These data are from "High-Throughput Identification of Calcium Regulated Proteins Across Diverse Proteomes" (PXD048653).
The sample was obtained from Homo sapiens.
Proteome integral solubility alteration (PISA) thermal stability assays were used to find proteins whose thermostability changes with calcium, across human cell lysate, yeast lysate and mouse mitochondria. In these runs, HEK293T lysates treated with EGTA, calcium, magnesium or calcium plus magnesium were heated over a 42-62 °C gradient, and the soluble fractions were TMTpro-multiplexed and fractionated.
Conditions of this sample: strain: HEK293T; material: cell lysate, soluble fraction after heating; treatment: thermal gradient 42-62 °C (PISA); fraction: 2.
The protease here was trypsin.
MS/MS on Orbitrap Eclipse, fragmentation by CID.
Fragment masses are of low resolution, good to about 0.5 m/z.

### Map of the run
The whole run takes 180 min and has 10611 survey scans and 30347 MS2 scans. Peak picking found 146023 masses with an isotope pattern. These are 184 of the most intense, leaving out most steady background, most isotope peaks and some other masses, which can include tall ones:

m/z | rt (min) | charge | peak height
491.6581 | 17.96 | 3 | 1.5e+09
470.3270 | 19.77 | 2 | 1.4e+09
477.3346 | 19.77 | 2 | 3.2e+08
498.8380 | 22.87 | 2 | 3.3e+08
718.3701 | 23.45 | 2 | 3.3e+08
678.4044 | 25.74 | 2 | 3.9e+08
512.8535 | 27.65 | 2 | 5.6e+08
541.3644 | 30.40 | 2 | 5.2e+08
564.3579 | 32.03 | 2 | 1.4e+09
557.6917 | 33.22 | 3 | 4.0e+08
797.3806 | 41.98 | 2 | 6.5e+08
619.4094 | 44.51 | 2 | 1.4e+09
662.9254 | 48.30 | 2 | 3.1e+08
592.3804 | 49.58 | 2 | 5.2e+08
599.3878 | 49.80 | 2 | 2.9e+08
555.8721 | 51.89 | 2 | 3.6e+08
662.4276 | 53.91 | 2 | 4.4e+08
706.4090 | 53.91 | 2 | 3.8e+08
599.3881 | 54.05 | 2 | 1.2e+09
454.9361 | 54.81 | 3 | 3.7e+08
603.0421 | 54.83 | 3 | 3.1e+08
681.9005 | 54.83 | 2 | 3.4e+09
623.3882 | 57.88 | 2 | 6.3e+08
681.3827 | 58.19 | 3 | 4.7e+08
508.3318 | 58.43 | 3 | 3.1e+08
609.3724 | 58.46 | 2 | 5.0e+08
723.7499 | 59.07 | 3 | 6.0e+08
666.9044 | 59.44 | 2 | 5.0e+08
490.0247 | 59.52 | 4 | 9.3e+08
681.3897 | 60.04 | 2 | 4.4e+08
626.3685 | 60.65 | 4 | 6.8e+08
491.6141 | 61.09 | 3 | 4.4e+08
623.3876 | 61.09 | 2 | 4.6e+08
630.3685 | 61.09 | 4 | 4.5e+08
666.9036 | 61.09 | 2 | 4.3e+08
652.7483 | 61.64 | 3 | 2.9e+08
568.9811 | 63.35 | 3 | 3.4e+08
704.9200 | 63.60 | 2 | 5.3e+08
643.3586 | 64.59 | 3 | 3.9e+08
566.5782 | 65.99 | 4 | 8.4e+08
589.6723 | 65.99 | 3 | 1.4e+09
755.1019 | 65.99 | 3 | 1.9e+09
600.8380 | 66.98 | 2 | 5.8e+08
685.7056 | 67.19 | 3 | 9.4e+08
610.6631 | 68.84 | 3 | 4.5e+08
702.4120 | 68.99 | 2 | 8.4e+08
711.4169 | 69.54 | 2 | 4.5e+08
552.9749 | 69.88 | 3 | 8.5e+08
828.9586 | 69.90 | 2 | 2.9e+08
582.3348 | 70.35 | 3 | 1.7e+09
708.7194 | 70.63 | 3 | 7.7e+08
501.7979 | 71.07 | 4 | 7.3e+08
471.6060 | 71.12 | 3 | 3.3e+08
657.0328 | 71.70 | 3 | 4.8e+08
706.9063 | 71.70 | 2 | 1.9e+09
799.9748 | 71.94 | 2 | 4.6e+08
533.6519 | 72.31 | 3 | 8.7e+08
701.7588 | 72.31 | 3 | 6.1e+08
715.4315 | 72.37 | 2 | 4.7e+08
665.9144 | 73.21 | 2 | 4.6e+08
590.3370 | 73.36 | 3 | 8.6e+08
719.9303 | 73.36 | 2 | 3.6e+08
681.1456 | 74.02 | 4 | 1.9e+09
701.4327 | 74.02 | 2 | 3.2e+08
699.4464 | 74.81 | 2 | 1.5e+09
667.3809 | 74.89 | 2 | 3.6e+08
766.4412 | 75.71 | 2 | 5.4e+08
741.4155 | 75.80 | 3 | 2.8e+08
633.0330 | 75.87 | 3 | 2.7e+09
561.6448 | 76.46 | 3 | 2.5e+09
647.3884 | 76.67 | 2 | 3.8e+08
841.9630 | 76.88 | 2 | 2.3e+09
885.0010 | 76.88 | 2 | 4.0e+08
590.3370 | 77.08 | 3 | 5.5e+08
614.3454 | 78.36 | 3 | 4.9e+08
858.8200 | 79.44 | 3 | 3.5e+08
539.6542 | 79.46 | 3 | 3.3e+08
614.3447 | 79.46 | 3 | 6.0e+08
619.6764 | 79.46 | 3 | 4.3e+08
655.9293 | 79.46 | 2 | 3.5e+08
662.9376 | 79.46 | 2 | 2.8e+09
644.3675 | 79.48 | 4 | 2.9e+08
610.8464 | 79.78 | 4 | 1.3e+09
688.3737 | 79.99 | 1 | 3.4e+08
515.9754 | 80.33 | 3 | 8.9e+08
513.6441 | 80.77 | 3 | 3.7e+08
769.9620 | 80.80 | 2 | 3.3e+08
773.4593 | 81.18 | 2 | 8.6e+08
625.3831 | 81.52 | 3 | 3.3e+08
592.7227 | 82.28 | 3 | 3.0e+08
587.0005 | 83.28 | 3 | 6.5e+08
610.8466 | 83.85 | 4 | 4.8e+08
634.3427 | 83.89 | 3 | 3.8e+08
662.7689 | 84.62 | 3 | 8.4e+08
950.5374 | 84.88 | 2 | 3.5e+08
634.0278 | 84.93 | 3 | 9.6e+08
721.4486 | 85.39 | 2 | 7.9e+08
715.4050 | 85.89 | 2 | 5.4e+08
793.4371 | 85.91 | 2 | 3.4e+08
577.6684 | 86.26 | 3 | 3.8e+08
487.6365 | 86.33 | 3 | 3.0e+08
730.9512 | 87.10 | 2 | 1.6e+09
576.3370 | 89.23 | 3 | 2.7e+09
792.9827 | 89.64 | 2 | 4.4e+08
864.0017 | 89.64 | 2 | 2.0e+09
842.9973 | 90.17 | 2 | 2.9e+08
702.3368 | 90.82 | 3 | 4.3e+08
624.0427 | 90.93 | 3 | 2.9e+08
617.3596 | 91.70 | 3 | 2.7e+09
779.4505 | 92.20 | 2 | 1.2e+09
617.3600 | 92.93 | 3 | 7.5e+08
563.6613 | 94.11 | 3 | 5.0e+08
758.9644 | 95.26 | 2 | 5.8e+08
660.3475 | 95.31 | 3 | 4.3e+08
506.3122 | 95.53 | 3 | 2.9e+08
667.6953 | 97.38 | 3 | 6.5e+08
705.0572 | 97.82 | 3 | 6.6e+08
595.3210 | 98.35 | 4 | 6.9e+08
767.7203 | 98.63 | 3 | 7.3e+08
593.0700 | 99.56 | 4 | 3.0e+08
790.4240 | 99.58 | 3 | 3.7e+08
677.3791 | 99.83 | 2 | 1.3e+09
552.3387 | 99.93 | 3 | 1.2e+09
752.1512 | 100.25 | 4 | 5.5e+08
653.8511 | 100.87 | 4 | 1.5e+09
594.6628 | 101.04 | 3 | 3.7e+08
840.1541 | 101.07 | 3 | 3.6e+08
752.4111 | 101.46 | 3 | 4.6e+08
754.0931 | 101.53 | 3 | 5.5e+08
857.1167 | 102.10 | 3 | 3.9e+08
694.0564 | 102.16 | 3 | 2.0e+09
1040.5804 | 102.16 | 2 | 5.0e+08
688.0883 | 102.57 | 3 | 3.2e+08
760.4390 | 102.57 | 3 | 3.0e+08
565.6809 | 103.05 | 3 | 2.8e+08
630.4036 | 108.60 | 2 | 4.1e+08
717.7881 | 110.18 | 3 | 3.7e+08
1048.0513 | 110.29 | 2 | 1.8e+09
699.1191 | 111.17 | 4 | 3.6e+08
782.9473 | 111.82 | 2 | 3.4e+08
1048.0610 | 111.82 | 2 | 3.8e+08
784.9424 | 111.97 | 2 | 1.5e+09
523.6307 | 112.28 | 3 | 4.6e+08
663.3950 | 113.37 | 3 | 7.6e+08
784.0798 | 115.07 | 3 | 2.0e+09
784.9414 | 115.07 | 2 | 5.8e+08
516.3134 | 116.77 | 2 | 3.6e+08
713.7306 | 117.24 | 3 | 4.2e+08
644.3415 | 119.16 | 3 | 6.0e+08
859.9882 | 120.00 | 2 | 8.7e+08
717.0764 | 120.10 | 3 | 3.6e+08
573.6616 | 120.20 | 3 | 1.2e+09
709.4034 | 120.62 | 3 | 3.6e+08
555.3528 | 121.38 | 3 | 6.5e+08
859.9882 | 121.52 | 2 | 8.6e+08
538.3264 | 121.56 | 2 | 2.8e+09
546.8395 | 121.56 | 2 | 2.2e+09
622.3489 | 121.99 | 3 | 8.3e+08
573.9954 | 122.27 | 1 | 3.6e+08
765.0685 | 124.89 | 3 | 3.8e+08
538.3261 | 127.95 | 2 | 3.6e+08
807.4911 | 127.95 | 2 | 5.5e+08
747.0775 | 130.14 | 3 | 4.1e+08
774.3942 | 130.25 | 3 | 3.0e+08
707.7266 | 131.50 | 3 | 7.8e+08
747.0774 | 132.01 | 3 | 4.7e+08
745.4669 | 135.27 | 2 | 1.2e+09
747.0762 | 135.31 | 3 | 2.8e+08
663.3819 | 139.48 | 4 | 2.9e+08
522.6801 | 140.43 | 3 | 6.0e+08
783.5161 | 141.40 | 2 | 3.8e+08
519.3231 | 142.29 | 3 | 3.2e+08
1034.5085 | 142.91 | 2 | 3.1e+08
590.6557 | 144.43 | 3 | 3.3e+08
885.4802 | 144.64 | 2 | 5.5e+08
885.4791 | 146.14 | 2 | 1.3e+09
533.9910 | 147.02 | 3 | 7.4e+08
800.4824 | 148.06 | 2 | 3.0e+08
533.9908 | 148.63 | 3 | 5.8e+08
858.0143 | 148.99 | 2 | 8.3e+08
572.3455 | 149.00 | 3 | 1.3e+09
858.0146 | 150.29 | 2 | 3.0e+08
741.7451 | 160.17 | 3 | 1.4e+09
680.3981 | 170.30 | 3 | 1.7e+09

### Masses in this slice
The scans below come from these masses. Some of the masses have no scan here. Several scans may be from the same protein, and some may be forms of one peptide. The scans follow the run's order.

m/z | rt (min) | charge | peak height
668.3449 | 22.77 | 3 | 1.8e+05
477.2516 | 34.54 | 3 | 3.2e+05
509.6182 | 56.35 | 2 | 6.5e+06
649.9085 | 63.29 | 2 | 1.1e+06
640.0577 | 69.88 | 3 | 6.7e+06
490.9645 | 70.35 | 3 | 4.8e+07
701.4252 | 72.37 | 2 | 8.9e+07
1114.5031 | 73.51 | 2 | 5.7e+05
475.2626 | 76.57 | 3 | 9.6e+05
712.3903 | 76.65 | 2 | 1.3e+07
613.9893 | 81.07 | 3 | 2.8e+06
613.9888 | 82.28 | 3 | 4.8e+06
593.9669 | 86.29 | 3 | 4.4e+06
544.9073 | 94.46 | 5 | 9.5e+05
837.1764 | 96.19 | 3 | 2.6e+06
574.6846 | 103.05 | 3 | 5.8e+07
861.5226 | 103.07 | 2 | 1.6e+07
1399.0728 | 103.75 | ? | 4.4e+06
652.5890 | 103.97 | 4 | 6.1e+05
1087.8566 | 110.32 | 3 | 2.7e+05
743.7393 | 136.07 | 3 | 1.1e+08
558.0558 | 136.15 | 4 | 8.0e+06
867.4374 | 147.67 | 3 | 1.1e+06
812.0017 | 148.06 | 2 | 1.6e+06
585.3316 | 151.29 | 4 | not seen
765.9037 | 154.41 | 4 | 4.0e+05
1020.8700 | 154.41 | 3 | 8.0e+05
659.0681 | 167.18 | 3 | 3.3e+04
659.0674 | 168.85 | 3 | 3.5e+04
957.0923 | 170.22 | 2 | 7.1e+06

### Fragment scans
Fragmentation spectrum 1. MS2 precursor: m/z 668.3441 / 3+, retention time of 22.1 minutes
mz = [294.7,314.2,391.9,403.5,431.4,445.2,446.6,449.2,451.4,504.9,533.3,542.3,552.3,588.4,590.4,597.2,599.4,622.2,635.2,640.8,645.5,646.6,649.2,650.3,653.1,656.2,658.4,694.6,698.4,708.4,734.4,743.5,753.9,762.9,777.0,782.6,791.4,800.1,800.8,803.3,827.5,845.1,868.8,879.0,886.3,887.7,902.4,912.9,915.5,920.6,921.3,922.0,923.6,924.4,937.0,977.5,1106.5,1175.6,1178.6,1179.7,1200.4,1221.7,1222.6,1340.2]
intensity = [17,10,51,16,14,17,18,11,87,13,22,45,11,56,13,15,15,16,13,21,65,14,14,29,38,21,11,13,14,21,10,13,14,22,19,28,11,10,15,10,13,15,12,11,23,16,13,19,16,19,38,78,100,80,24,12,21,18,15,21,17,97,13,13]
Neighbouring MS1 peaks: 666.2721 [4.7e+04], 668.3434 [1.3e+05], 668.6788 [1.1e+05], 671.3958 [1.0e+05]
Peptide matches:
- [+304.2071]-VENSWGEDHGHK[+304.2071] (prob. 99%)
From: Bleomycin hydrolase (BLMH, Q13867)
Fragment ions: 1221.7 [b8], 451.4 [y1], 645.5 [y3], 588.4 [y2], 391.9 [y4^2+], 542.3 [y7^2+], 782.6 [y4], 533.3 [b2], 1106.5 [b7], 708.4 [b10^2+], 777.0 [b11^2+], 920.6 [b5], 800.8 [y11^2+], 646.6 [y3 iso1], 1222.6 [b8 iso1], 635.2 [y8^2+], 977.5 [b6], 734.4 [b4]

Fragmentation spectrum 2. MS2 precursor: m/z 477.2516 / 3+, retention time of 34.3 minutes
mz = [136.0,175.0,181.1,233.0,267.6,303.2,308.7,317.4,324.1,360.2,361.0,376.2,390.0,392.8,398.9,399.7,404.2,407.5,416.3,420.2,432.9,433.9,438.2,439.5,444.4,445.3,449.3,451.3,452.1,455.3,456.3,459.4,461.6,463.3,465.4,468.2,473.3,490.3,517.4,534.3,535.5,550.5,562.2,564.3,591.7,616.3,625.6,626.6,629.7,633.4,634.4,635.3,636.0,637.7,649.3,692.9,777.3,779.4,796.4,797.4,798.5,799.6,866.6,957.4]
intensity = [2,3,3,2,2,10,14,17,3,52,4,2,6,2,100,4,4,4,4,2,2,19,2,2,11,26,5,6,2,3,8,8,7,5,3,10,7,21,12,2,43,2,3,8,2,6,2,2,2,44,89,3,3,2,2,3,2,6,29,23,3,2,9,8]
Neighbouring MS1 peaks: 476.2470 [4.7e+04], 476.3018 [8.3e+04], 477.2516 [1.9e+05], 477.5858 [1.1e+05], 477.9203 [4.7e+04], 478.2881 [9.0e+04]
Peptide matches:
- [+304.2071]-ETVYC[+57.0215]IGQR (prob. 99%)
From: SH2/SH3 adapter protein NCK1 (NCK1, P16333)
Fragment ions: 398.9 [y6^2+], 634.4 [b3], 360.2 [y3], 633.4 [y5], 796.4 [y6], 317.4 [y5^2+], 517.4 [b2-18], 303.2 [y2], 957.4 [b5], 564.3 [b7^2+], 473.3 [y4], 361.0 [y3 iso1], 635.3 [b3 iso1], 136.0 [immonium Y]

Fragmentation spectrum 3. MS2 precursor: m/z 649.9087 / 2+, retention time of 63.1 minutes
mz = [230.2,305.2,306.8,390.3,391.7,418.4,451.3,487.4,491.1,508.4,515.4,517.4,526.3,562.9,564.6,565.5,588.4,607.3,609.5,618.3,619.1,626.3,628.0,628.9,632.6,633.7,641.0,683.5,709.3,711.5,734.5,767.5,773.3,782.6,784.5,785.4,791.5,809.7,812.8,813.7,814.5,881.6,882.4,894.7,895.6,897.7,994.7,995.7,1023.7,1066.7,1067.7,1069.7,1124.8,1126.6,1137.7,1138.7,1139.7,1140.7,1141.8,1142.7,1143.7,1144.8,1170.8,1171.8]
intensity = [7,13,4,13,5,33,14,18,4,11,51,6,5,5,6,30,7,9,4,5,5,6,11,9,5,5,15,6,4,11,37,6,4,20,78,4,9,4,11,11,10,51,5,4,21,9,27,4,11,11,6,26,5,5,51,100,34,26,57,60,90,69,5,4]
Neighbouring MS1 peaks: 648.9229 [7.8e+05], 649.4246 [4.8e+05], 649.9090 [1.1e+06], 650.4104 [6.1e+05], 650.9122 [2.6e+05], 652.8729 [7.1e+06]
Peptide matches:
- [+304.2071]-PLPVALQTR (prob. 99%)
From: Polyglutamine-binding protein 1 (PQBP1, O60828)
Fragment ions: 784.5 [y7], 515.4 [b2], 895.6 [b6], 782.6 [b5], 487.4 [a2], 641.0 [p-18^2+], 1023.7 [b7], 711.5 [b4], 897.7 [y8], 588.4 [y5], 517.4 [y4], 683.5 [a4], 767.5 [y7-17], 1124.8 [b8], 785.4 [y7 iso1]

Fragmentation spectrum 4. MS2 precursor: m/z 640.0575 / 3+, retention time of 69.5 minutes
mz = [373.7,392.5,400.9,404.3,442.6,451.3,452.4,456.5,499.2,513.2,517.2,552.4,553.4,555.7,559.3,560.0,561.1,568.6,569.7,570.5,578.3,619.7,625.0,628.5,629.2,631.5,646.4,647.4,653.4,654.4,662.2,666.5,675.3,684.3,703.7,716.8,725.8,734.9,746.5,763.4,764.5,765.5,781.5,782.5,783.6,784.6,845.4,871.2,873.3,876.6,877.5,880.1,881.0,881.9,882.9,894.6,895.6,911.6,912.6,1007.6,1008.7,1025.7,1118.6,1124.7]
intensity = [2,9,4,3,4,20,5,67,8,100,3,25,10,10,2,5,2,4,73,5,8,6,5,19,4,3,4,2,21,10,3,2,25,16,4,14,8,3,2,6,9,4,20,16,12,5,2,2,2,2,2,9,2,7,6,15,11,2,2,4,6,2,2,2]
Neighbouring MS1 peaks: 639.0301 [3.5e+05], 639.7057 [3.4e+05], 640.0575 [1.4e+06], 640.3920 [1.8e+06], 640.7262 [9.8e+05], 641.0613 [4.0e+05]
Peptide matches:
- [+304.2071]-VLEHQLLQTTK[+304.2071] (prob. 99%)
From: Thioredoxin domain-containing protein 9 (TXNDC9, O14530)
Fragment ions: 513.2 [b6^2+], 569.7 [b7^2+], 456.5 [b5^2+], 552.4 [y2], 653.4 [y3], 451.3 [y1], 781.5 [y4], 684.3 [b9^2+], 894.6 [y5], 654.4 [y3 iso1], 553.4 [y2 iso1], 764.5 [y4-17], 392.5 [b4^2+], 452.4 [y1 iso1], 568.6 [y7^2+], 646.4 [b3], 404.3 [b1], 877.5 [y5-17], 876.6 [y5-18], 911.6 [b5], 647.4 [b3 iso1]

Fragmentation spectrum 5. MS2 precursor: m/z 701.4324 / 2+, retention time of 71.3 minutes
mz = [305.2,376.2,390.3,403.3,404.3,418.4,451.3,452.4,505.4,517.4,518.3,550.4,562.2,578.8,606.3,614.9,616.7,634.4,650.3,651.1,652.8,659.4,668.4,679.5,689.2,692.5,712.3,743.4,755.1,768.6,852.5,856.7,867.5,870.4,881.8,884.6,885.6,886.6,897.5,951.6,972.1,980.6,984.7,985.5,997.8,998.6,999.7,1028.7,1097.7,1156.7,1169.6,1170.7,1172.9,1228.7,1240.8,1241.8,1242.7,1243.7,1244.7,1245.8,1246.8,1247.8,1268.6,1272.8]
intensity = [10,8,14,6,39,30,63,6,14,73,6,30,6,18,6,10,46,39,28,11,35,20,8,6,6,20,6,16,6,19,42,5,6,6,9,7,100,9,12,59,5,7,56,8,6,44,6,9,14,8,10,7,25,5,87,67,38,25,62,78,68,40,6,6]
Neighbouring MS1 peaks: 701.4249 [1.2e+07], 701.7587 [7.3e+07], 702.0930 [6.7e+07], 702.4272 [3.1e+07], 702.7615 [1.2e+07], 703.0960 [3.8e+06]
Peptide matches:
- [+304.2071]-ISEAFVK[+304.2071] (prob. 95%)
From: E3 ubiquitin-protein ligase DTX3L (DTX3L, Q8TDB6)
Fragment ions: 451.3 [y1], 951.6 [b6], 984.7 [y6], 852.5 [b5], 634.4 [b3], 550.4 [y2], 418.4 [b1], 692.5 [p-18^2+], 768.6 [y4], 505.4 [b2], 390.3 [a1], 897.5 [y5], 985.5 [y6 iso1], 679.5 [y3-18], 452.4 [y1 iso1], 606.3 [a3]

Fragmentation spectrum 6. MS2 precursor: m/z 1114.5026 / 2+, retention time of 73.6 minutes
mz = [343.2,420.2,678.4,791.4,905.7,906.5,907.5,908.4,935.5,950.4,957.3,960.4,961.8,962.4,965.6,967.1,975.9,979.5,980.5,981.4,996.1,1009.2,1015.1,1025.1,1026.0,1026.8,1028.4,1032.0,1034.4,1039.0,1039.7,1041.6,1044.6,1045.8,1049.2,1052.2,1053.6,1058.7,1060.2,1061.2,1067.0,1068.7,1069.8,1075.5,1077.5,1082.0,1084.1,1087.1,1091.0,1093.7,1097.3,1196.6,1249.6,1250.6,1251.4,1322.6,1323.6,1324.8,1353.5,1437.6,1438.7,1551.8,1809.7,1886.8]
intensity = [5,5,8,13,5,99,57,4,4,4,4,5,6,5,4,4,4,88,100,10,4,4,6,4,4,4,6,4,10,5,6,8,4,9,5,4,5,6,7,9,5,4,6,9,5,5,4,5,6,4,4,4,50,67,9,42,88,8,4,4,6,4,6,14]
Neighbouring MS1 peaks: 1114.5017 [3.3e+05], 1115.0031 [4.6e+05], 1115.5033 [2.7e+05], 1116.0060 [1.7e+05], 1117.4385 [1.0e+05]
Peptide matches:
- [+304.2071]-DEELDPMDPSSYSDAPR (prob. 90%)
From: Polyglutamine-binding protein 1 (PQBP1, O60828)
Fragment ions: 906.5 [b5], 979.5 [y9], 907.5 [b5 iso1], 1249.6 [b8], 1322.6 [y12], 791.4 [b4], 678.4 [b3], 343.2 [y3], 420.2 [b1], 962.4 [y9-17], 1077.5 [y10-17], 1437.6 [y13]

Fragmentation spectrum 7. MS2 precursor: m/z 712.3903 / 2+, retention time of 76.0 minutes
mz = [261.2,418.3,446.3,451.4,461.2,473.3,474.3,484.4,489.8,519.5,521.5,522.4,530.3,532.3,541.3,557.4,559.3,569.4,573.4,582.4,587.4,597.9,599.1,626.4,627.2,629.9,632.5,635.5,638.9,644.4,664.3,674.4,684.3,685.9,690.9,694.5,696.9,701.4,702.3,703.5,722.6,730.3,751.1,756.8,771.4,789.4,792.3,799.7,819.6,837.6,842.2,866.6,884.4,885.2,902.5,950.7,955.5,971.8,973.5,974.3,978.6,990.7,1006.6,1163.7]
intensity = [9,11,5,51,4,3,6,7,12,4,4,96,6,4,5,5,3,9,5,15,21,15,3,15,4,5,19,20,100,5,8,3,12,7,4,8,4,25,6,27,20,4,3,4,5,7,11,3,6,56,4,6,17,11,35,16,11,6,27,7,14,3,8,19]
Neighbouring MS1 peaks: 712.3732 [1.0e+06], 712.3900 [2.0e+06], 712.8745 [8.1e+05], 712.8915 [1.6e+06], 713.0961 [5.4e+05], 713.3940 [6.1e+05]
Peptide matches:
- GDGPFLDSLAK[+304.2071] (prob. 99%)
From: Isoform C15orf38-AP3S2 of Arpin (ARPIN, Q7Z6K5-2) (or a close relative)
Fragment ions: 522.4 [y2], 837.6 [y5], 451.4 [y1], 902.5 [b9], 973.5 [b10], 703.5 [p-18^2+], 587.4 [b6], 722.6 [y4], 635.5 [y3], 884.4 [b9-18], 950.7 [y6], 597.9 [y8^2+], 626.4 [y9^2+], 684.3 [b7-18], 955.5 [b10-18], 569.4 [b6-18], 974.3 [b10 iso1], 789.4 [b8], 702.3 [b7], 819.6 [y5-18], 474.3 [b5], 446.3 [a5], 771.4 [b8-18], 674.4 [a7], 559.3 [a6]

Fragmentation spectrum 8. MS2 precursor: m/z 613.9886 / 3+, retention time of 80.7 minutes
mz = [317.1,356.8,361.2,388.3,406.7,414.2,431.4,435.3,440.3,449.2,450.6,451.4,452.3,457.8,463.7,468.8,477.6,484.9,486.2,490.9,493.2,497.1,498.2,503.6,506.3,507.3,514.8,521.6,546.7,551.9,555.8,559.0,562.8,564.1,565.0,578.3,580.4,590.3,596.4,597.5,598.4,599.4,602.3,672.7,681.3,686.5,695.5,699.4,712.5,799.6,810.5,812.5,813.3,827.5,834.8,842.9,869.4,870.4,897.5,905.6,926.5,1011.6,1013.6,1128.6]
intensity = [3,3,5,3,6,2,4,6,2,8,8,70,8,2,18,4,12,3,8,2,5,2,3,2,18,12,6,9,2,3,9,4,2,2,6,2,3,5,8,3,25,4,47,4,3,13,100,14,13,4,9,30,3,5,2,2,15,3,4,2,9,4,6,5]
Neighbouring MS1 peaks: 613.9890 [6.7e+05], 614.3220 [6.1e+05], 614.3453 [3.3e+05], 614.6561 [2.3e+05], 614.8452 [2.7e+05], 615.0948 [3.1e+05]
Peptide matches:
- [+304.2071]-FSC[+57.0215]LGGSDNFK[+304.2071] (prob. 99%)
From: Prostaglandin E synthase 3 (PTGES3, Q15185)
Fragment ions: 451.4 [y1], 812.5 [b4], 598.4 [y2], 463.7 [b6^2+], 869.4 [b5], 699.4 [b3], 686.5 [b10-18^2+ or y10-17^2+], 712.5 [y3], 926.5 [b6], 810.5 [y4-17], 555.8 [b8-18^2+], 435.3 [b5^2+], 514.8 [y7^2+], 1013.6 [b7], 827.5 [y4], 1128.6 [b8], 599.4 [y2 iso1], 681.3 [b3-18], 870.4 [b5 iso1], 813.3 [b4 iso1], 580.4 [y2-18], 356.8 [y3^2+], 457.8 [y5^2+]

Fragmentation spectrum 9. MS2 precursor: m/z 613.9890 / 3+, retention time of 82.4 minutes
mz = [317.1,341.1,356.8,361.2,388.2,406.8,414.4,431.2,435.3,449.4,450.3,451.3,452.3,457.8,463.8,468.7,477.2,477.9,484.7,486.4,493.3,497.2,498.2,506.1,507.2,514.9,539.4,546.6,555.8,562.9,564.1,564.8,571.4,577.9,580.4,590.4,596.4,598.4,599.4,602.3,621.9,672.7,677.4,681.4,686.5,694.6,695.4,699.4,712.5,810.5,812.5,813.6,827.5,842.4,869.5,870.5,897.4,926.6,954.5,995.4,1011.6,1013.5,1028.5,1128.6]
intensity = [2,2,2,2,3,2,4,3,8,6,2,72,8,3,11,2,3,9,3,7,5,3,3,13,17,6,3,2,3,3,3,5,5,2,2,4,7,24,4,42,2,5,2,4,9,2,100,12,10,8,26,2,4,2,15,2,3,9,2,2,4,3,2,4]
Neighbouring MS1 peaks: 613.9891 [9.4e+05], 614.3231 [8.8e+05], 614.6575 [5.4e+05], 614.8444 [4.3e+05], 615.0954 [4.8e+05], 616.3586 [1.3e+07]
The same precursor as scan 8, but 2 min later. The peaks in common include that scan's b7, b8, y1, y2, y3, y4, y5^2+ and y7^2+.
Peptide matches:
- [+304.2071]-FSC[+57.0215]LGGSDNFK[+304.2071] (prob. 99%)
From: Prostaglandin E synthase 3 (PTGES3, Q15185)
Fragment ions: 451.3 [y1], 812.5 [b4], 598.4 [y2], 507.2 [b7^2+], 869.5 [b5], 699.4 [b3], 463.8 [b6^2+], 712.5 [y3], 686.5 [b10-18^2+ or y10-17^2+], 926.6 [b6], 810.5 [y4-17], 435.3 [b5^2+], 486.4 [y6^2+], 514.9 [y7^2+], 564.8 [b8^2+], 571.4 [y8^2+], 1128.6 [b8], 681.4 [b3-18], 599.4 [y2 iso1], 827.5 [y4], 414.4 [y4^2+], 1013.5 [b7], 457.8 [y5^2+], 555.8 [b8-18^2+], 539.4 [b2], 870.5 [b5 iso1], 954.5 [y6-17], 813.6 [b4 iso1]

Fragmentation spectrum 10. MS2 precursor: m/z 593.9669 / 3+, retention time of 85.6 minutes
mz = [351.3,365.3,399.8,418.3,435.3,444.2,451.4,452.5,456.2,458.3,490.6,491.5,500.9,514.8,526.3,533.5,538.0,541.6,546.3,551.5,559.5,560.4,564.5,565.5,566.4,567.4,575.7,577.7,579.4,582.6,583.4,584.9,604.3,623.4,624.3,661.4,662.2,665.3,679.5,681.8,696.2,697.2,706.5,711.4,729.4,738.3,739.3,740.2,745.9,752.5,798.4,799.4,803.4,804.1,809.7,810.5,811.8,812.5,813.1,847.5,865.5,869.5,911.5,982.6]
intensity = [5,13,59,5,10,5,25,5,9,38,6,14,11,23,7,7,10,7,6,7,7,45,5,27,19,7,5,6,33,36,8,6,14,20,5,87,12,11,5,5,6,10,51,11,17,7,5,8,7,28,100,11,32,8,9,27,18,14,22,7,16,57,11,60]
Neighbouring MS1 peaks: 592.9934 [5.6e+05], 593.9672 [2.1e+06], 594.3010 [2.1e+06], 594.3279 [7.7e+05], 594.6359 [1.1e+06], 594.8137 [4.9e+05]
Peptide matches:
- [+304.2071]-WTNYIHGWQDR (prob. 99%)
From: Ceramide transfer protein (CERT1, Q9Y5P4)
Fragment ions: 798.4 [y6], 661.4 [y5], 982.6 [b5], 399.8 [y6^2+], 869.5 [b4], 706.5 [b3], 560.4 [b6^2+], 803.4 [b10^2+], 604.3 [y4], 491.5 [b1], 662.2 [y5 iso1], 799.4 [y6 iso1], 911.5 [y7], 538.0 [y8^2+], 456.2 [y7^2+], 745.9 [b9^2+], 564.5 [a2], 418.3 [y3]

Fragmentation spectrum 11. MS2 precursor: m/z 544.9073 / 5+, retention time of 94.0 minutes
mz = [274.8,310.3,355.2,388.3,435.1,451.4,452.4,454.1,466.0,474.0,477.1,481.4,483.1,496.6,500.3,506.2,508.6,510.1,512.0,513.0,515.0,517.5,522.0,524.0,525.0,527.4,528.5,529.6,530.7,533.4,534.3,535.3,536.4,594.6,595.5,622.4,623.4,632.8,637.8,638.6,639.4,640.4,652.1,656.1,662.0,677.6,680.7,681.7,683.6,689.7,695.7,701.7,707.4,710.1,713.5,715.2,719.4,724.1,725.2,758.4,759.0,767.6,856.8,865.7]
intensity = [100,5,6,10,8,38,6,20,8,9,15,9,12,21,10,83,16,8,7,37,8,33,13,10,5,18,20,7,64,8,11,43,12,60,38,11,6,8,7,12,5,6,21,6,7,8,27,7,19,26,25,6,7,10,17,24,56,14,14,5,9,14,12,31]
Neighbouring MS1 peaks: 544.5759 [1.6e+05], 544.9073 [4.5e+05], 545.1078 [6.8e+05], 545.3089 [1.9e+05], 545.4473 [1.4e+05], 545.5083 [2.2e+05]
Peptide matches:
- [+304.2071]-THLAYALDLGSSPVPSSTAPK[+304.2071] (prob. 99%)
From: Rabenosyn-5 (RBSN, Q9H1K0)
Fragment ions: 274.8 [y2^2+], 594.6 [y9^2+], 451.4 [y1], 865.7 [b14^2+], 680.7 [b10^2+], 652.1 [b9^2+], 724.1 [b11^2+], 767.6 [b12^2+], 710.1 [y12^2+], 481.4 [b6^2+], 637.8 [y10^2+], 452.4 [y1 iso1], 310.3 [y3^2+]

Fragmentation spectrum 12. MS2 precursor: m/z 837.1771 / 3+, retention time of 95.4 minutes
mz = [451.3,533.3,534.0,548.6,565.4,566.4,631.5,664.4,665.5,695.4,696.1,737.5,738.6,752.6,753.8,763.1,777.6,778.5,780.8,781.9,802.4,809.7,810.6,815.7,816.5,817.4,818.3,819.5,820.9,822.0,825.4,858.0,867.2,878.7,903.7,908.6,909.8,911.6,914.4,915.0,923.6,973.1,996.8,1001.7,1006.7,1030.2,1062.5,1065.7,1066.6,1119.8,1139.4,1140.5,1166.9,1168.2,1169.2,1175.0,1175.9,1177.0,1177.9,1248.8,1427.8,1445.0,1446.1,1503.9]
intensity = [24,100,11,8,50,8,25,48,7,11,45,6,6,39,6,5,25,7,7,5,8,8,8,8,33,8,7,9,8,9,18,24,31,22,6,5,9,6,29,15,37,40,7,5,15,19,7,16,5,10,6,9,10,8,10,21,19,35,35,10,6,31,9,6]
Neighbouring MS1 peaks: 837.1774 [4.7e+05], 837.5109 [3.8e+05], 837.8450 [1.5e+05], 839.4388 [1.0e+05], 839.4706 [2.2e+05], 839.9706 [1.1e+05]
Peptide matches:
- [+304.2071]-NVK[+304.2071]DPVEIQTLVNK[+304.2071] (prob. 99%)
From: LYR motif-containing protein 4 (LYRM4, Q9HD34)
Fragment ions: 533.3 [b4^2+], 565.4 [y2], 664.4 [y3], 696.1 [b7^2+], 973.1 [b12^2+], 752.6 [b8^2+], 923.6 [b11^2+], 816.5 [b9^2+], 1445.0 [y10], 867.2 [b10^2+], 777.6 [y4], 631.5 [b6^2+], 858.0 [b10-18^2+], 451.3 [y1], 878.7 [y5], 1030.2 [b13^2+], 1065.7 [b4], 1006.7 [y6], 1119.8 [y7], 1248.8 [y8], 1446.1 [y10 iso1], 566.4 [y2 iso1], 778.5 [y4 iso1], 780.8 [y11^2+], 996.8 [y12^2+], 1503.9 [b8], 1066.6 [b4 iso1]

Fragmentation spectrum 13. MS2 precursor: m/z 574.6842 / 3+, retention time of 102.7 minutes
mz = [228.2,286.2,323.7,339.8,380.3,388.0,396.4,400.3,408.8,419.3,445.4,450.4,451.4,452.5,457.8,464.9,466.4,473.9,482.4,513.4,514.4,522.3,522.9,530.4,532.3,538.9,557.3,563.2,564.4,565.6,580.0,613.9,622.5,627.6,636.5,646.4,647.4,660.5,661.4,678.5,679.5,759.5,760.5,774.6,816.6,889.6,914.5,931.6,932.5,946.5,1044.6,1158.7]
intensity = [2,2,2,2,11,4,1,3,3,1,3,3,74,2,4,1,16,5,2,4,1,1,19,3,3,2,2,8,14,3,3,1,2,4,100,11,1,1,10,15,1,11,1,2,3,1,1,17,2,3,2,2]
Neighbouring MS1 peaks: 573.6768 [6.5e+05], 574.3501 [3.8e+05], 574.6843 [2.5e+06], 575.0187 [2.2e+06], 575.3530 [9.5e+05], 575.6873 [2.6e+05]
Peptide matches:
- [+304.2071]-NINIGDLNIK[+304.2071] (prob. 99%)
From: Isoform C15orf38-AP3S2 of Arpin (ARPIN, Q7Z6K5-2) (or a close relative)
Fragment ions: 636.5 [b9^2+], 451.4 [y1], 522.9 [b7^2+], 931.6 [b6], 466.4 [b6^2+], 678.5 [y3], 564.4 [y2], 759.5 [b4], 646.4 [b3], 380.3 [b4^2+], 661.4 [y3-17], 627.6 [b9-18^2+], 816.6 [b5], 408.8 [b5^2+], 532.3 [b2], 946.5 [y6-17], 580.0 [b8^2+], 1044.6 [b7], 774.6 [y4-17], 932.5 [b6 iso1], 1158.7 [b8], 452.5 [y1 iso1], 647.4 [b3 iso1], 760.5 [b4 iso1], 419.3 [b1], 679.5 [y3 iso1]

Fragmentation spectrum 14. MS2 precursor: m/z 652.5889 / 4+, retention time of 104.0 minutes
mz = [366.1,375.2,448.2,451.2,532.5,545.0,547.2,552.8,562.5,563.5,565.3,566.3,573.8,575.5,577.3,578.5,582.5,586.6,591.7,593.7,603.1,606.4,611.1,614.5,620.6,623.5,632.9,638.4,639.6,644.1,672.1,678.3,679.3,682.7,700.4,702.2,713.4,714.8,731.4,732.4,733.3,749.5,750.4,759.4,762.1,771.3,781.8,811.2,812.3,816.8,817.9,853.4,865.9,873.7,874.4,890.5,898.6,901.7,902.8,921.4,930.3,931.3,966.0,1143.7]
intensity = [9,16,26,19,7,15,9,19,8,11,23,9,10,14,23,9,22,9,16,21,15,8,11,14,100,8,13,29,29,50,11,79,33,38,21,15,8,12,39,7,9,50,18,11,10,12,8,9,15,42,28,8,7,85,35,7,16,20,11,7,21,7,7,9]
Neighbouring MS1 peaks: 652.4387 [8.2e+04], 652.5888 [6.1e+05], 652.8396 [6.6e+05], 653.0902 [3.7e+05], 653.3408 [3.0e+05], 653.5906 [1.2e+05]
Peptide matches:
- [+304.2071]-ESQVELREQIDNLATELC[+57.0215]R (prob. 99%)
From: SNARE-associated protein Snapin (SNAPIN, O95295)
Fragment ions: 873.7 [b12^2+], 678.3 [y5], 749.5 [y6], 816.8 [b11^2+], 731.4 [y12^2+], 679.3 [y5 iso1], 638.4 [b8^2+], 448.2 [y3], 577.3 [y4], 930.3 [b13^2+ or y15^2+], 750.4 [y6 iso1], 603.1 [y10^2+], 573.8 [b7^2+], 578.5 [y4 iso1], 865.9 [y14^2+], 966.0 [b14^2+]

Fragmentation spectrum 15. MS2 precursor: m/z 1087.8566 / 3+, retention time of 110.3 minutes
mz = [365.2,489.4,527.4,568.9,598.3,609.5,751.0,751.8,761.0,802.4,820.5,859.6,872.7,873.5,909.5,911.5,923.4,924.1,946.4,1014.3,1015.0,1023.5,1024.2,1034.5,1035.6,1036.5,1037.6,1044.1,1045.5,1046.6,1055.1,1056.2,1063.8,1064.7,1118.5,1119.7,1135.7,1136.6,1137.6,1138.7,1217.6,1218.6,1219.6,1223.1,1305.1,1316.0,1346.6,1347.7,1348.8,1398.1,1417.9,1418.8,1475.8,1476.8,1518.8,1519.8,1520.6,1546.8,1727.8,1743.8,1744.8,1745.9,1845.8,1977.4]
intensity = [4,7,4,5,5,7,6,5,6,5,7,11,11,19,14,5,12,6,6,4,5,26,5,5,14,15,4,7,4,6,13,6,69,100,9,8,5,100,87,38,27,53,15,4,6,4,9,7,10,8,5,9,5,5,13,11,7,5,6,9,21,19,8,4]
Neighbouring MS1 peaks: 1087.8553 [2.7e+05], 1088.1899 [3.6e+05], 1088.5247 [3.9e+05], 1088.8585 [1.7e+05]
Peptide matches:
- [+304.2071]-AIGSGESETPPSTPTAQEPSSSGGFEFFR (prob. 90%)
From: Guanine nucleotide exchange factor subunit RIC1 (RIC1, Q4ADV7)
Fragment ions: 1136.6 [b9], 1137.6 [b9 iso1], 1063.8 [y20^2+], 1217.6 [y11], 1023.5 [b18^2+], 1035.6 [b8], 1518.8 [b13], 923.4 [y17^2+], 1519.8 [b13 iso1], 872.7 [y16^2+], 1118.5 [b9-18], 1346.6 [y12], 1743.8 [y16], 1119.7 [b9-18 iso1], 1347.7 [y12 iso1], 609.5 [y11^2+], 489.4 [b2], 946.4 [y8], 1417.9 [b12], 1015.0 [y19^2+], 802.4 [y6], 598.3 [y4]

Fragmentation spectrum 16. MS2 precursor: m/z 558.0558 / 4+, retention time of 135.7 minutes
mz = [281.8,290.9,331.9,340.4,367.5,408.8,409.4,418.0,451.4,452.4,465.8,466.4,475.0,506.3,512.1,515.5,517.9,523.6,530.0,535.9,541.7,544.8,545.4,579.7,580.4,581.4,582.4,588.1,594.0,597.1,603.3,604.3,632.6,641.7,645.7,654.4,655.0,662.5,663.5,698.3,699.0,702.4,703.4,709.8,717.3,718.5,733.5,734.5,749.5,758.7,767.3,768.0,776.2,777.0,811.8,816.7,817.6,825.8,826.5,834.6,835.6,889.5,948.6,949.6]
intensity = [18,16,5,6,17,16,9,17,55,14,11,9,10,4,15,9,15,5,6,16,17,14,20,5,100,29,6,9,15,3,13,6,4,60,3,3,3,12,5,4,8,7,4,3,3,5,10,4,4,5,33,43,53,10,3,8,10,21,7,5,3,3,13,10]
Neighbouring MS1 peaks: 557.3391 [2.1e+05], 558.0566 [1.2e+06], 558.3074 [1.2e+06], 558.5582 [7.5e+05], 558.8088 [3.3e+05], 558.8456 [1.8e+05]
Peptide matches:
- [+304.2071]-PLFATNPFDQDVEK[+304.2071] (prob. 99%)
From: Signal transducing adapter molecule 1 (STAM, Q92783)
Fragment ions: 580.4 [y2], 641.7 [y8^2+], 451.4 [y1], 776.2 [b11^2+], 767.3 [b11-18^2+], 581.4 [y2 iso1], 825.8 [b12^2+], 290.9 [y2^2+], 452.4 [y1 iso1], 948.6 [b6], 662.5 [b3], 949.6 [b6 iso1], 733.5 [b4], 515.5 [b2], 588.1 [b8-18^2+], 663.5 [b3 iso1], 718.5 [b10^2+], 834.6 [b5], 523.6 [b7^2+], 734.5 [b4 iso1], 698.3 [y9^2+], 597.1 [b8^2+], 835.6 [b5 iso1], 654.4 [b9^2+]

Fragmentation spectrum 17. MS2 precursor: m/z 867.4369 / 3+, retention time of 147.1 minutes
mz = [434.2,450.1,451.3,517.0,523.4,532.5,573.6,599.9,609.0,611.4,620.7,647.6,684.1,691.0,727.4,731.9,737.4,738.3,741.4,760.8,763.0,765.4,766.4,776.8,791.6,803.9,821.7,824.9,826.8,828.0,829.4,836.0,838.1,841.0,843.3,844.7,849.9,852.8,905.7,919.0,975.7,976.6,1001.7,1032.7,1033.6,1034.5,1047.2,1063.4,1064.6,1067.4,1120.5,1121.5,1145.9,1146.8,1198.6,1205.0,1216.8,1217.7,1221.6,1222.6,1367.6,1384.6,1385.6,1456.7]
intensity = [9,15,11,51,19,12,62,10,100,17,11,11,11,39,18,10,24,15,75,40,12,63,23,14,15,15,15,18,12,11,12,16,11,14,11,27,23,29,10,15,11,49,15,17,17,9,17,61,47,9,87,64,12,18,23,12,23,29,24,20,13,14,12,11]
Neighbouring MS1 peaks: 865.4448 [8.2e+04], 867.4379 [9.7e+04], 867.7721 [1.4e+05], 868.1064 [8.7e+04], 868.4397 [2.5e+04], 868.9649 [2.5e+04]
Peptide matches:
- [+304.2071]-AFLEPLGLAYTGPDNSSIDC[+57.0215]R (prob. 99%)
From: Leukocyte receptor cluster member 8 (LENG8, Q96PV6)
Fragment ions: 609.0 [b9^2+], 1120.5 [y10], 741.4 [b11^2+], 1121.5 [y10 iso1], 765.4 [b4], 1063.4 [y9], 517.0 [b7^2+], 1064.6 [y9 iso1], 737.4 [y6 or a4], 1221.6 [y11], 766.4 [b4 iso1], 1216.8 [b9], 1222.6 [y11 iso1], 523.4 [b2], 1032.7 [b7], 611.4 [y11^2+], 450.1 [y3], 1384.6 [y12], 1367.6 [y12-17], 532.5 [y9^2+], 1385.6 [y12 iso1], 1145.9 [b8], 731.9 [b11-18^2+]

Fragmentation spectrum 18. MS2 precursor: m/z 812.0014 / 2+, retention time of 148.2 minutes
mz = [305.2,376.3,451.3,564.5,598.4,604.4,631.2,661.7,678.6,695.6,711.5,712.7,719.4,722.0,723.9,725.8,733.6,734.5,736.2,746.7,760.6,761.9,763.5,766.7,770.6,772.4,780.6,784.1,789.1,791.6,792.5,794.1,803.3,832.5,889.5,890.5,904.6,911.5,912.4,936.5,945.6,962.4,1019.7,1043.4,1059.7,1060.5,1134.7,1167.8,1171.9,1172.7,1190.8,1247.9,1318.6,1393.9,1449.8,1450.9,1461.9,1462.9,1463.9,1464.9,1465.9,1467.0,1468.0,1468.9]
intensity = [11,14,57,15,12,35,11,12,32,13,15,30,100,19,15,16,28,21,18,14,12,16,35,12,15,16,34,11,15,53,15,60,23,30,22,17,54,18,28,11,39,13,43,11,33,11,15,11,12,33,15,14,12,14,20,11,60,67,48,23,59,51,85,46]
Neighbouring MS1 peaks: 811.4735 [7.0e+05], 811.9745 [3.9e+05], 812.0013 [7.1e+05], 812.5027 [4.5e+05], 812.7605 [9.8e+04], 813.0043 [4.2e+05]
Peptide matches:
- [+304.2071]-ALDDILNLK[+304.2071] (prob. 99%)
From: Inhibitor of nuclear factor kappa-B kinase subunit beta (IKBKB, O14920)
Fragment ions: 719.4 [b4], 451.3 [y1], 904.6 [y5], 791.6 [y4], 1019.7 [y6], 945.6 [b6], 604.4 [b3], 1059.7 [b7], 1172.7 [b8], 678.6 [y3], 832.5 [b5], 803.3 [p-18^2+], 1134.7 [y7], 564.5 [y2], 792.5 [y4 iso1], 1247.9 [y8], 376.3 [b1], 1060.5 [b7 iso1]

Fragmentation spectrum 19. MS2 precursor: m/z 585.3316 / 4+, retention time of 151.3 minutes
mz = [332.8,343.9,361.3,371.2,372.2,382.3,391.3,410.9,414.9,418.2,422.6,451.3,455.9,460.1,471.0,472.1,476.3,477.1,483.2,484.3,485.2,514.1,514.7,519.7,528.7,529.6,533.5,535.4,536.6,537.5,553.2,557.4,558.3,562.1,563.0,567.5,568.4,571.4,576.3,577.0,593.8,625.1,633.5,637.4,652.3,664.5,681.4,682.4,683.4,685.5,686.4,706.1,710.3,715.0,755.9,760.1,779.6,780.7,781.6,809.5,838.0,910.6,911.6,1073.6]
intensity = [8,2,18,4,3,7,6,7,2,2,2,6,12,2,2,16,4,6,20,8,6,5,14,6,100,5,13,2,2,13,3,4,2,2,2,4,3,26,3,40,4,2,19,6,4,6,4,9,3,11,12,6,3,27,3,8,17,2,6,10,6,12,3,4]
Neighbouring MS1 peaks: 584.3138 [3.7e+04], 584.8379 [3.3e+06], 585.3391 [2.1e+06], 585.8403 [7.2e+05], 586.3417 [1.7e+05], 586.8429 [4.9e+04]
Peptide matches:
- [+304.2071]-LYTVEYLSNMVGGRK[+304.2071] (prob. 99%)
From: Bleomycin hydrolase (BLMH, Q13867)
Fragment ions: 577.0 [y8^2+], 715.0 [y10^2+], 633.5 [y9^2+], 361.3 [y4^2+], 779.6 [y11^2+], 537.5 [b6^2+], 533.5 [y7^2+], 910.6 [b5], 455.9 [b5^2+], 685.5 [b9-18^2+], 809.5 [b11^2+], 682.4 [b3], 332.8 [y3^2+], 760.1 [b10^2+], 838.0 [b12^2+], 637.4 [b8^2+], 781.6 [b4], 451.3 [y1], 1073.6 [b6], 911.6 [b5 iso1], 683.4 [b3 iso1], 418.2 [b1]

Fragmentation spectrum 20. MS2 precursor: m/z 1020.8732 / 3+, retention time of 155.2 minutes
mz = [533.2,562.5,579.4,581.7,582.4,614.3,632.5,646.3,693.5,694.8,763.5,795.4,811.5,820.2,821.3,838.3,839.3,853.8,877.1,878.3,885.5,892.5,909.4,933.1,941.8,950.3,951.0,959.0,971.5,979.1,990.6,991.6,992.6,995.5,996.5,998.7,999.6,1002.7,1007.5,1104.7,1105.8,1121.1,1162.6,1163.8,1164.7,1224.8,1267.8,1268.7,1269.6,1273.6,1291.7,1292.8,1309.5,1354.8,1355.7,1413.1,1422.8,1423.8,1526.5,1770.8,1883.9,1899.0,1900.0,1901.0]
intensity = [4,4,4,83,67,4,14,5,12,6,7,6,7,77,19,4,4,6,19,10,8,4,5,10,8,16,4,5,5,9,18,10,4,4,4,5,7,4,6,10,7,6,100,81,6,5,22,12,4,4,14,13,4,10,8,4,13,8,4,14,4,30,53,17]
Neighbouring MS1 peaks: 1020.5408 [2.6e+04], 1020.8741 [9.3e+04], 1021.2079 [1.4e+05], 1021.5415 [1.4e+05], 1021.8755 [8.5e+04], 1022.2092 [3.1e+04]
Peptide matches:
- [+304.2071]-LGSSDILNYSGNLMEPPFQNQK[+304.2071] (prob. 99%)
From: Thioredoxin domain-containing protein 9 (TXNDC9, O14530)
Fragment ions: 1162.6 [y7], 581.7 [y7^2+], 1163.8 [y7 iso1], 820.2 [b13^2+], 1899.0 [b15], 1267.8 [b9], 990.6 [b7], 950.3 [b15^2+], 1291.7 [y8], 1422.8 [y9], 1292.8 [y8 iso1], 693.5 [y3], 1268.7 [b9 iso1], 1354.8 [b10], 991.6 [b7 iso1], 1104.7 [b8], 979.1 [y14^2+], 1355.7 [b10 iso1], 885.5 [b14^2+], 1423.8 [y9 iso1], 1105.8 [b8 iso1], 763.5 [b12^2+], 646.3 [y8^2+], 998.7 [b16^2+], 579.4 [y2]

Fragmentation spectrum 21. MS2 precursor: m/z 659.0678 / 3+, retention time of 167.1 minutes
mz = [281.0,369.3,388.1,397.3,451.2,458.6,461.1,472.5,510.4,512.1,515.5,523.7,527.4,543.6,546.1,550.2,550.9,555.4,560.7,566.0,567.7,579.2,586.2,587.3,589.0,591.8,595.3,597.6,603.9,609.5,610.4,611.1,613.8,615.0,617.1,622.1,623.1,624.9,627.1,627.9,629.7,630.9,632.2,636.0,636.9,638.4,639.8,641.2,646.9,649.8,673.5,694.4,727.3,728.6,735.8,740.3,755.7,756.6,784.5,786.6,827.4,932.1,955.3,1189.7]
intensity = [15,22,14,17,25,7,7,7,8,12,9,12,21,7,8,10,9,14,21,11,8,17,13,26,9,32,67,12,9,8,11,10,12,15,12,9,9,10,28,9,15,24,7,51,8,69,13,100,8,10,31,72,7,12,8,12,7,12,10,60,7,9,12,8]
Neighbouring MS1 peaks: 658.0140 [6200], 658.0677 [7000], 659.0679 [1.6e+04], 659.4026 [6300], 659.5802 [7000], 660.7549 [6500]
Peptide matches:
- [+304.2071]-GVVLLPGIEVPDLPPR (prob. 99%)
From: Cyanocobalamin reductase / alkylcobalamin dealkylase (MMACHC, Q9Y4U1)
Fragment ions: 641.2 [b10^2+], 694.4 [y6], 595.3 [y11^2+], 786.6 [b5], 591.8 [b9^2+], 673.5 [b4], 369.3 [y3], 527.4 [b8^2+], 397.3 [y7^2+], 1189.7 [y11]

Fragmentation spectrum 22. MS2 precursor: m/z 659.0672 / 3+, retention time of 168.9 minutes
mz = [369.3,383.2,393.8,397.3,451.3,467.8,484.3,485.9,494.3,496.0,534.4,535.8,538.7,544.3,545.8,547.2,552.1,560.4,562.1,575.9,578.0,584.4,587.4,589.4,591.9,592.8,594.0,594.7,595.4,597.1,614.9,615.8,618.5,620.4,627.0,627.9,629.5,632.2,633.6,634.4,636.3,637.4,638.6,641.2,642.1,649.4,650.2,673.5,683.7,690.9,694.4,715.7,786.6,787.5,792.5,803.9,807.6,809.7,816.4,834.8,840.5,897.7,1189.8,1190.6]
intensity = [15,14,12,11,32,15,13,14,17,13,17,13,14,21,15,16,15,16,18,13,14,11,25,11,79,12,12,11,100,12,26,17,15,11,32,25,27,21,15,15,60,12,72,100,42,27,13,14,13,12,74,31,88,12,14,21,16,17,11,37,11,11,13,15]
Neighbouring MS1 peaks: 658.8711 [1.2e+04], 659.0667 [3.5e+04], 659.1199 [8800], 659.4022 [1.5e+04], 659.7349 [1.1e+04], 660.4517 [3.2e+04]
Same precursor as scan 21, but 2 min later. Shared peaks include that scan's b4, b5, b9^2+, b10^2+, y3, y6, y11 and y11^2+.
Peptide matches:
- [+304.2071]-GVVLLPGIEVPDLPPR (prob. 99%)
From: Cyanocobalamin reductase / alkylcobalamin dealkylase (MMACHC, Q9Y4U1)
Fragment ions: 595.4 [y11^2+], 641.2 [b10^2+], 786.6 [b5], 591.9 [b9^2+], 694.4 [y6], 560.4 [b3], 807.6 [y15^2+], 369.3 [y3], 673.5 [b4], 1189.8 [y11], 787.5 [b5 iso1]

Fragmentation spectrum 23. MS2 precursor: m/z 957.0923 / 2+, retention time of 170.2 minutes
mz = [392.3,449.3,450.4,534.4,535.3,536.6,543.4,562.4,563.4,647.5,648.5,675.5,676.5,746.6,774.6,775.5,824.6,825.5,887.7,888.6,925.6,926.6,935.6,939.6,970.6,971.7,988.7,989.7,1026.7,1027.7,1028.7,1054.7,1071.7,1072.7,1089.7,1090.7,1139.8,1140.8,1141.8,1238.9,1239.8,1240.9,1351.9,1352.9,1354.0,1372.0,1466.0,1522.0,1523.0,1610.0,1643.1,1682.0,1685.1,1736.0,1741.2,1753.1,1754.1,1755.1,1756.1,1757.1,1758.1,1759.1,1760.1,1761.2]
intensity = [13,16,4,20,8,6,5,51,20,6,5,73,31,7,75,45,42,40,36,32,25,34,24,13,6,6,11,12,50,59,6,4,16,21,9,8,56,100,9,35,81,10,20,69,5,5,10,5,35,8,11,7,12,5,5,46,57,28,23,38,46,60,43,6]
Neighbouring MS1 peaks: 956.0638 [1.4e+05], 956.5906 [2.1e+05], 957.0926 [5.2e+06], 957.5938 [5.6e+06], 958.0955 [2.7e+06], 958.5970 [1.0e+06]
Peptide matches:
- [+304.2071]-SGLLVLTTPLASLAPR (prob. 99%)
From: Bifunctional coenzyme A synthase (COASY, Q13057)
Fragment ions: 774.6 [b5], 675.5 [b4], 1352.9 [b11-18], 1139.8 [y11], 562.4 [b3], 1026.7 [y10], 775.5 [b5 iso1], 824.6 [y8], 887.7 [b6], 1238.9 [y12], 676.5 [b4 iso1], 925.6 [y9], 1072.7 [b8-17], 563.4 [b3 iso1], 534.4 [a3], 1351.9 [y13], 449.3 [b2], 1071.7 [b8-18], 392.3 [b1], 988.7 [b7], 1089.7 [b8], 746.6 [a5], 647.5 [a4], 970.6 [b7-18], 543.4 [y5], 1354.0 [b11-18 iso1], 1522.0 [y15], 450.4 [b2 iso1]

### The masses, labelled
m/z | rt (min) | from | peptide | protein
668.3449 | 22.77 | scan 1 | [+304.2071]-VENSWGEDHGHK[+304.2071] | BLMH
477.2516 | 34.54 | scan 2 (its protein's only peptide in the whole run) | [+304.2071]-ETVYC[+57.0215]IGQR | NCK1 (rests on one peptide)
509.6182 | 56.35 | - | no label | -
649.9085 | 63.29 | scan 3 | [+304.2071]-PLPVALQTR | PQBP1
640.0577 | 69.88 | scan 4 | [+304.2071]-VLEHQLLQTTK[+304.2071] | TXNDC9
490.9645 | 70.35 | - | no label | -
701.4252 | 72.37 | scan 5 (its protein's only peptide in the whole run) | [+304.2071]-ISEAFVK[+304.2071] | DTX3L (rests on one peptide)
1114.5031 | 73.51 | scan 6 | [+304.2071]-DEELDPMDPSSYSDAPR | PQBP1
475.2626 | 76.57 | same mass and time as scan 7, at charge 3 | GDGPFLDSLAK[+304.2071] | ARPIN (or a close relative)
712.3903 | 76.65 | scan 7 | GDGPFLDSLAK[+304.2071] | ARPIN (or a close relative)
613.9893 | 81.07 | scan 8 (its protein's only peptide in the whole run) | [+304.2071]-FSC[+57.0215]LGGSDNFK[+304.2071] | PTGES3 (rests on one peptide)
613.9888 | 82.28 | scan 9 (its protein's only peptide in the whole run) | [+304.2071]-FSC[+57.0215]LGGSDNFK[+304.2071] | PTGES3 (rests on one peptide)
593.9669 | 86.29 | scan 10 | [+304.2071]-WTNYIHGWQDR | CERT1
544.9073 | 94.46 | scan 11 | [+304.2071]-THLAYALDLGSSPVPSSTAPK[+304.2071] | RBSN
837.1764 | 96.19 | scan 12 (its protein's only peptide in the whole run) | [+304.2071]-NVK[+304.2071]DPVEIQTLVNK[+304.2071] | LYRM4 (rests on one peptide)
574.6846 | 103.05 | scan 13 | [+304.2071]-NINIGDLNIK[+304.2071] | ARPIN (or a close relative)
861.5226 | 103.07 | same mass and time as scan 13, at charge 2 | [+304.2071]-NINIGDLNIK[+304.2071] | ARPIN (or a close relative)
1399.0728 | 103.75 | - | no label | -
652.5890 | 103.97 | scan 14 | [+304.2071]-ESQVELREQIDNLATELC[+57.0215]R | SNAPIN
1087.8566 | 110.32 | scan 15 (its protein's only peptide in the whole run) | [+304.2071]-AIGSGESETPPSTPTAQEPSSSGGFEFFR | RIC1 (rests on one peptide)
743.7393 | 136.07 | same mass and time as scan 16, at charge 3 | [+304.2071]-PLFATNPFDQDVEK[+304.2071] | STAM
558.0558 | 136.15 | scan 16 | [+304.2071]-PLFATNPFDQDVEK[+304.2071] | STAM
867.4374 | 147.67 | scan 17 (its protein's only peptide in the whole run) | [+304.2071]-AFLEPLGLAYTGPDNSSIDC[+57.0215]R | LENG8 (rests on one peptide)
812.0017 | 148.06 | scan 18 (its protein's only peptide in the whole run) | [+304.2071]-ALDDILNLK[+304.2071] | IKBKB (rests on one peptide)
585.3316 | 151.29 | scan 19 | [+304.2071]-LYTVEYLSNMVGGRK[+304.2071] | BLMH
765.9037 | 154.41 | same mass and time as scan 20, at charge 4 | [+304.2071]-LGSSDILNYSGNLMEPPFQNQK[+304.2071] | TXNDC9
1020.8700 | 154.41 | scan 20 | [+304.2071]-LGSSDILNYSGNLMEPPFQNQK[+304.2071] | TXNDC9
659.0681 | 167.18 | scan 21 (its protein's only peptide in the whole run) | [+304.2071]-GVVLLPGIEVPDLPPR | MMACHC (rests on one peptide)
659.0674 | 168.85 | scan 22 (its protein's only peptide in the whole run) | [+304.2071]-GVVLLPGIEVPDLPPR | MMACHC (rests on one peptide)
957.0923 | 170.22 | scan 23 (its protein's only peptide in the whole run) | [+304.2071]-SGLLVLTTPLASLAPR | COASY (rests on one peptide)

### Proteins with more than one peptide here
- Scans 1 and 19: 2 peptides of Bleomycin hydrolase (BLMH, Q13867). These scans cover residues 283-297 and 394-405 of its 455 residues.
- Scans 3 and 6: 2 peptides of Polyglutamine-binding protein 1 (PQBP1, O60828). These scans cover residues 2-10 and 198-214 of its 265 residues.
- Scans 4 and 20: 2 peptides of Thioredoxin domain-containing protein 9 (TXNDC9, O14530). These scans cover residues 13-23 and 179-200 of its 226 residues.
- Scans 7 and 13: 2 peptides of Isoform C15orf38-AP3S2 of Arpin (ARPIN, Q7Z6K5-2). These scans cover residues 164-174 and 377-386 of its 394 residues. Each could also come from a close relative.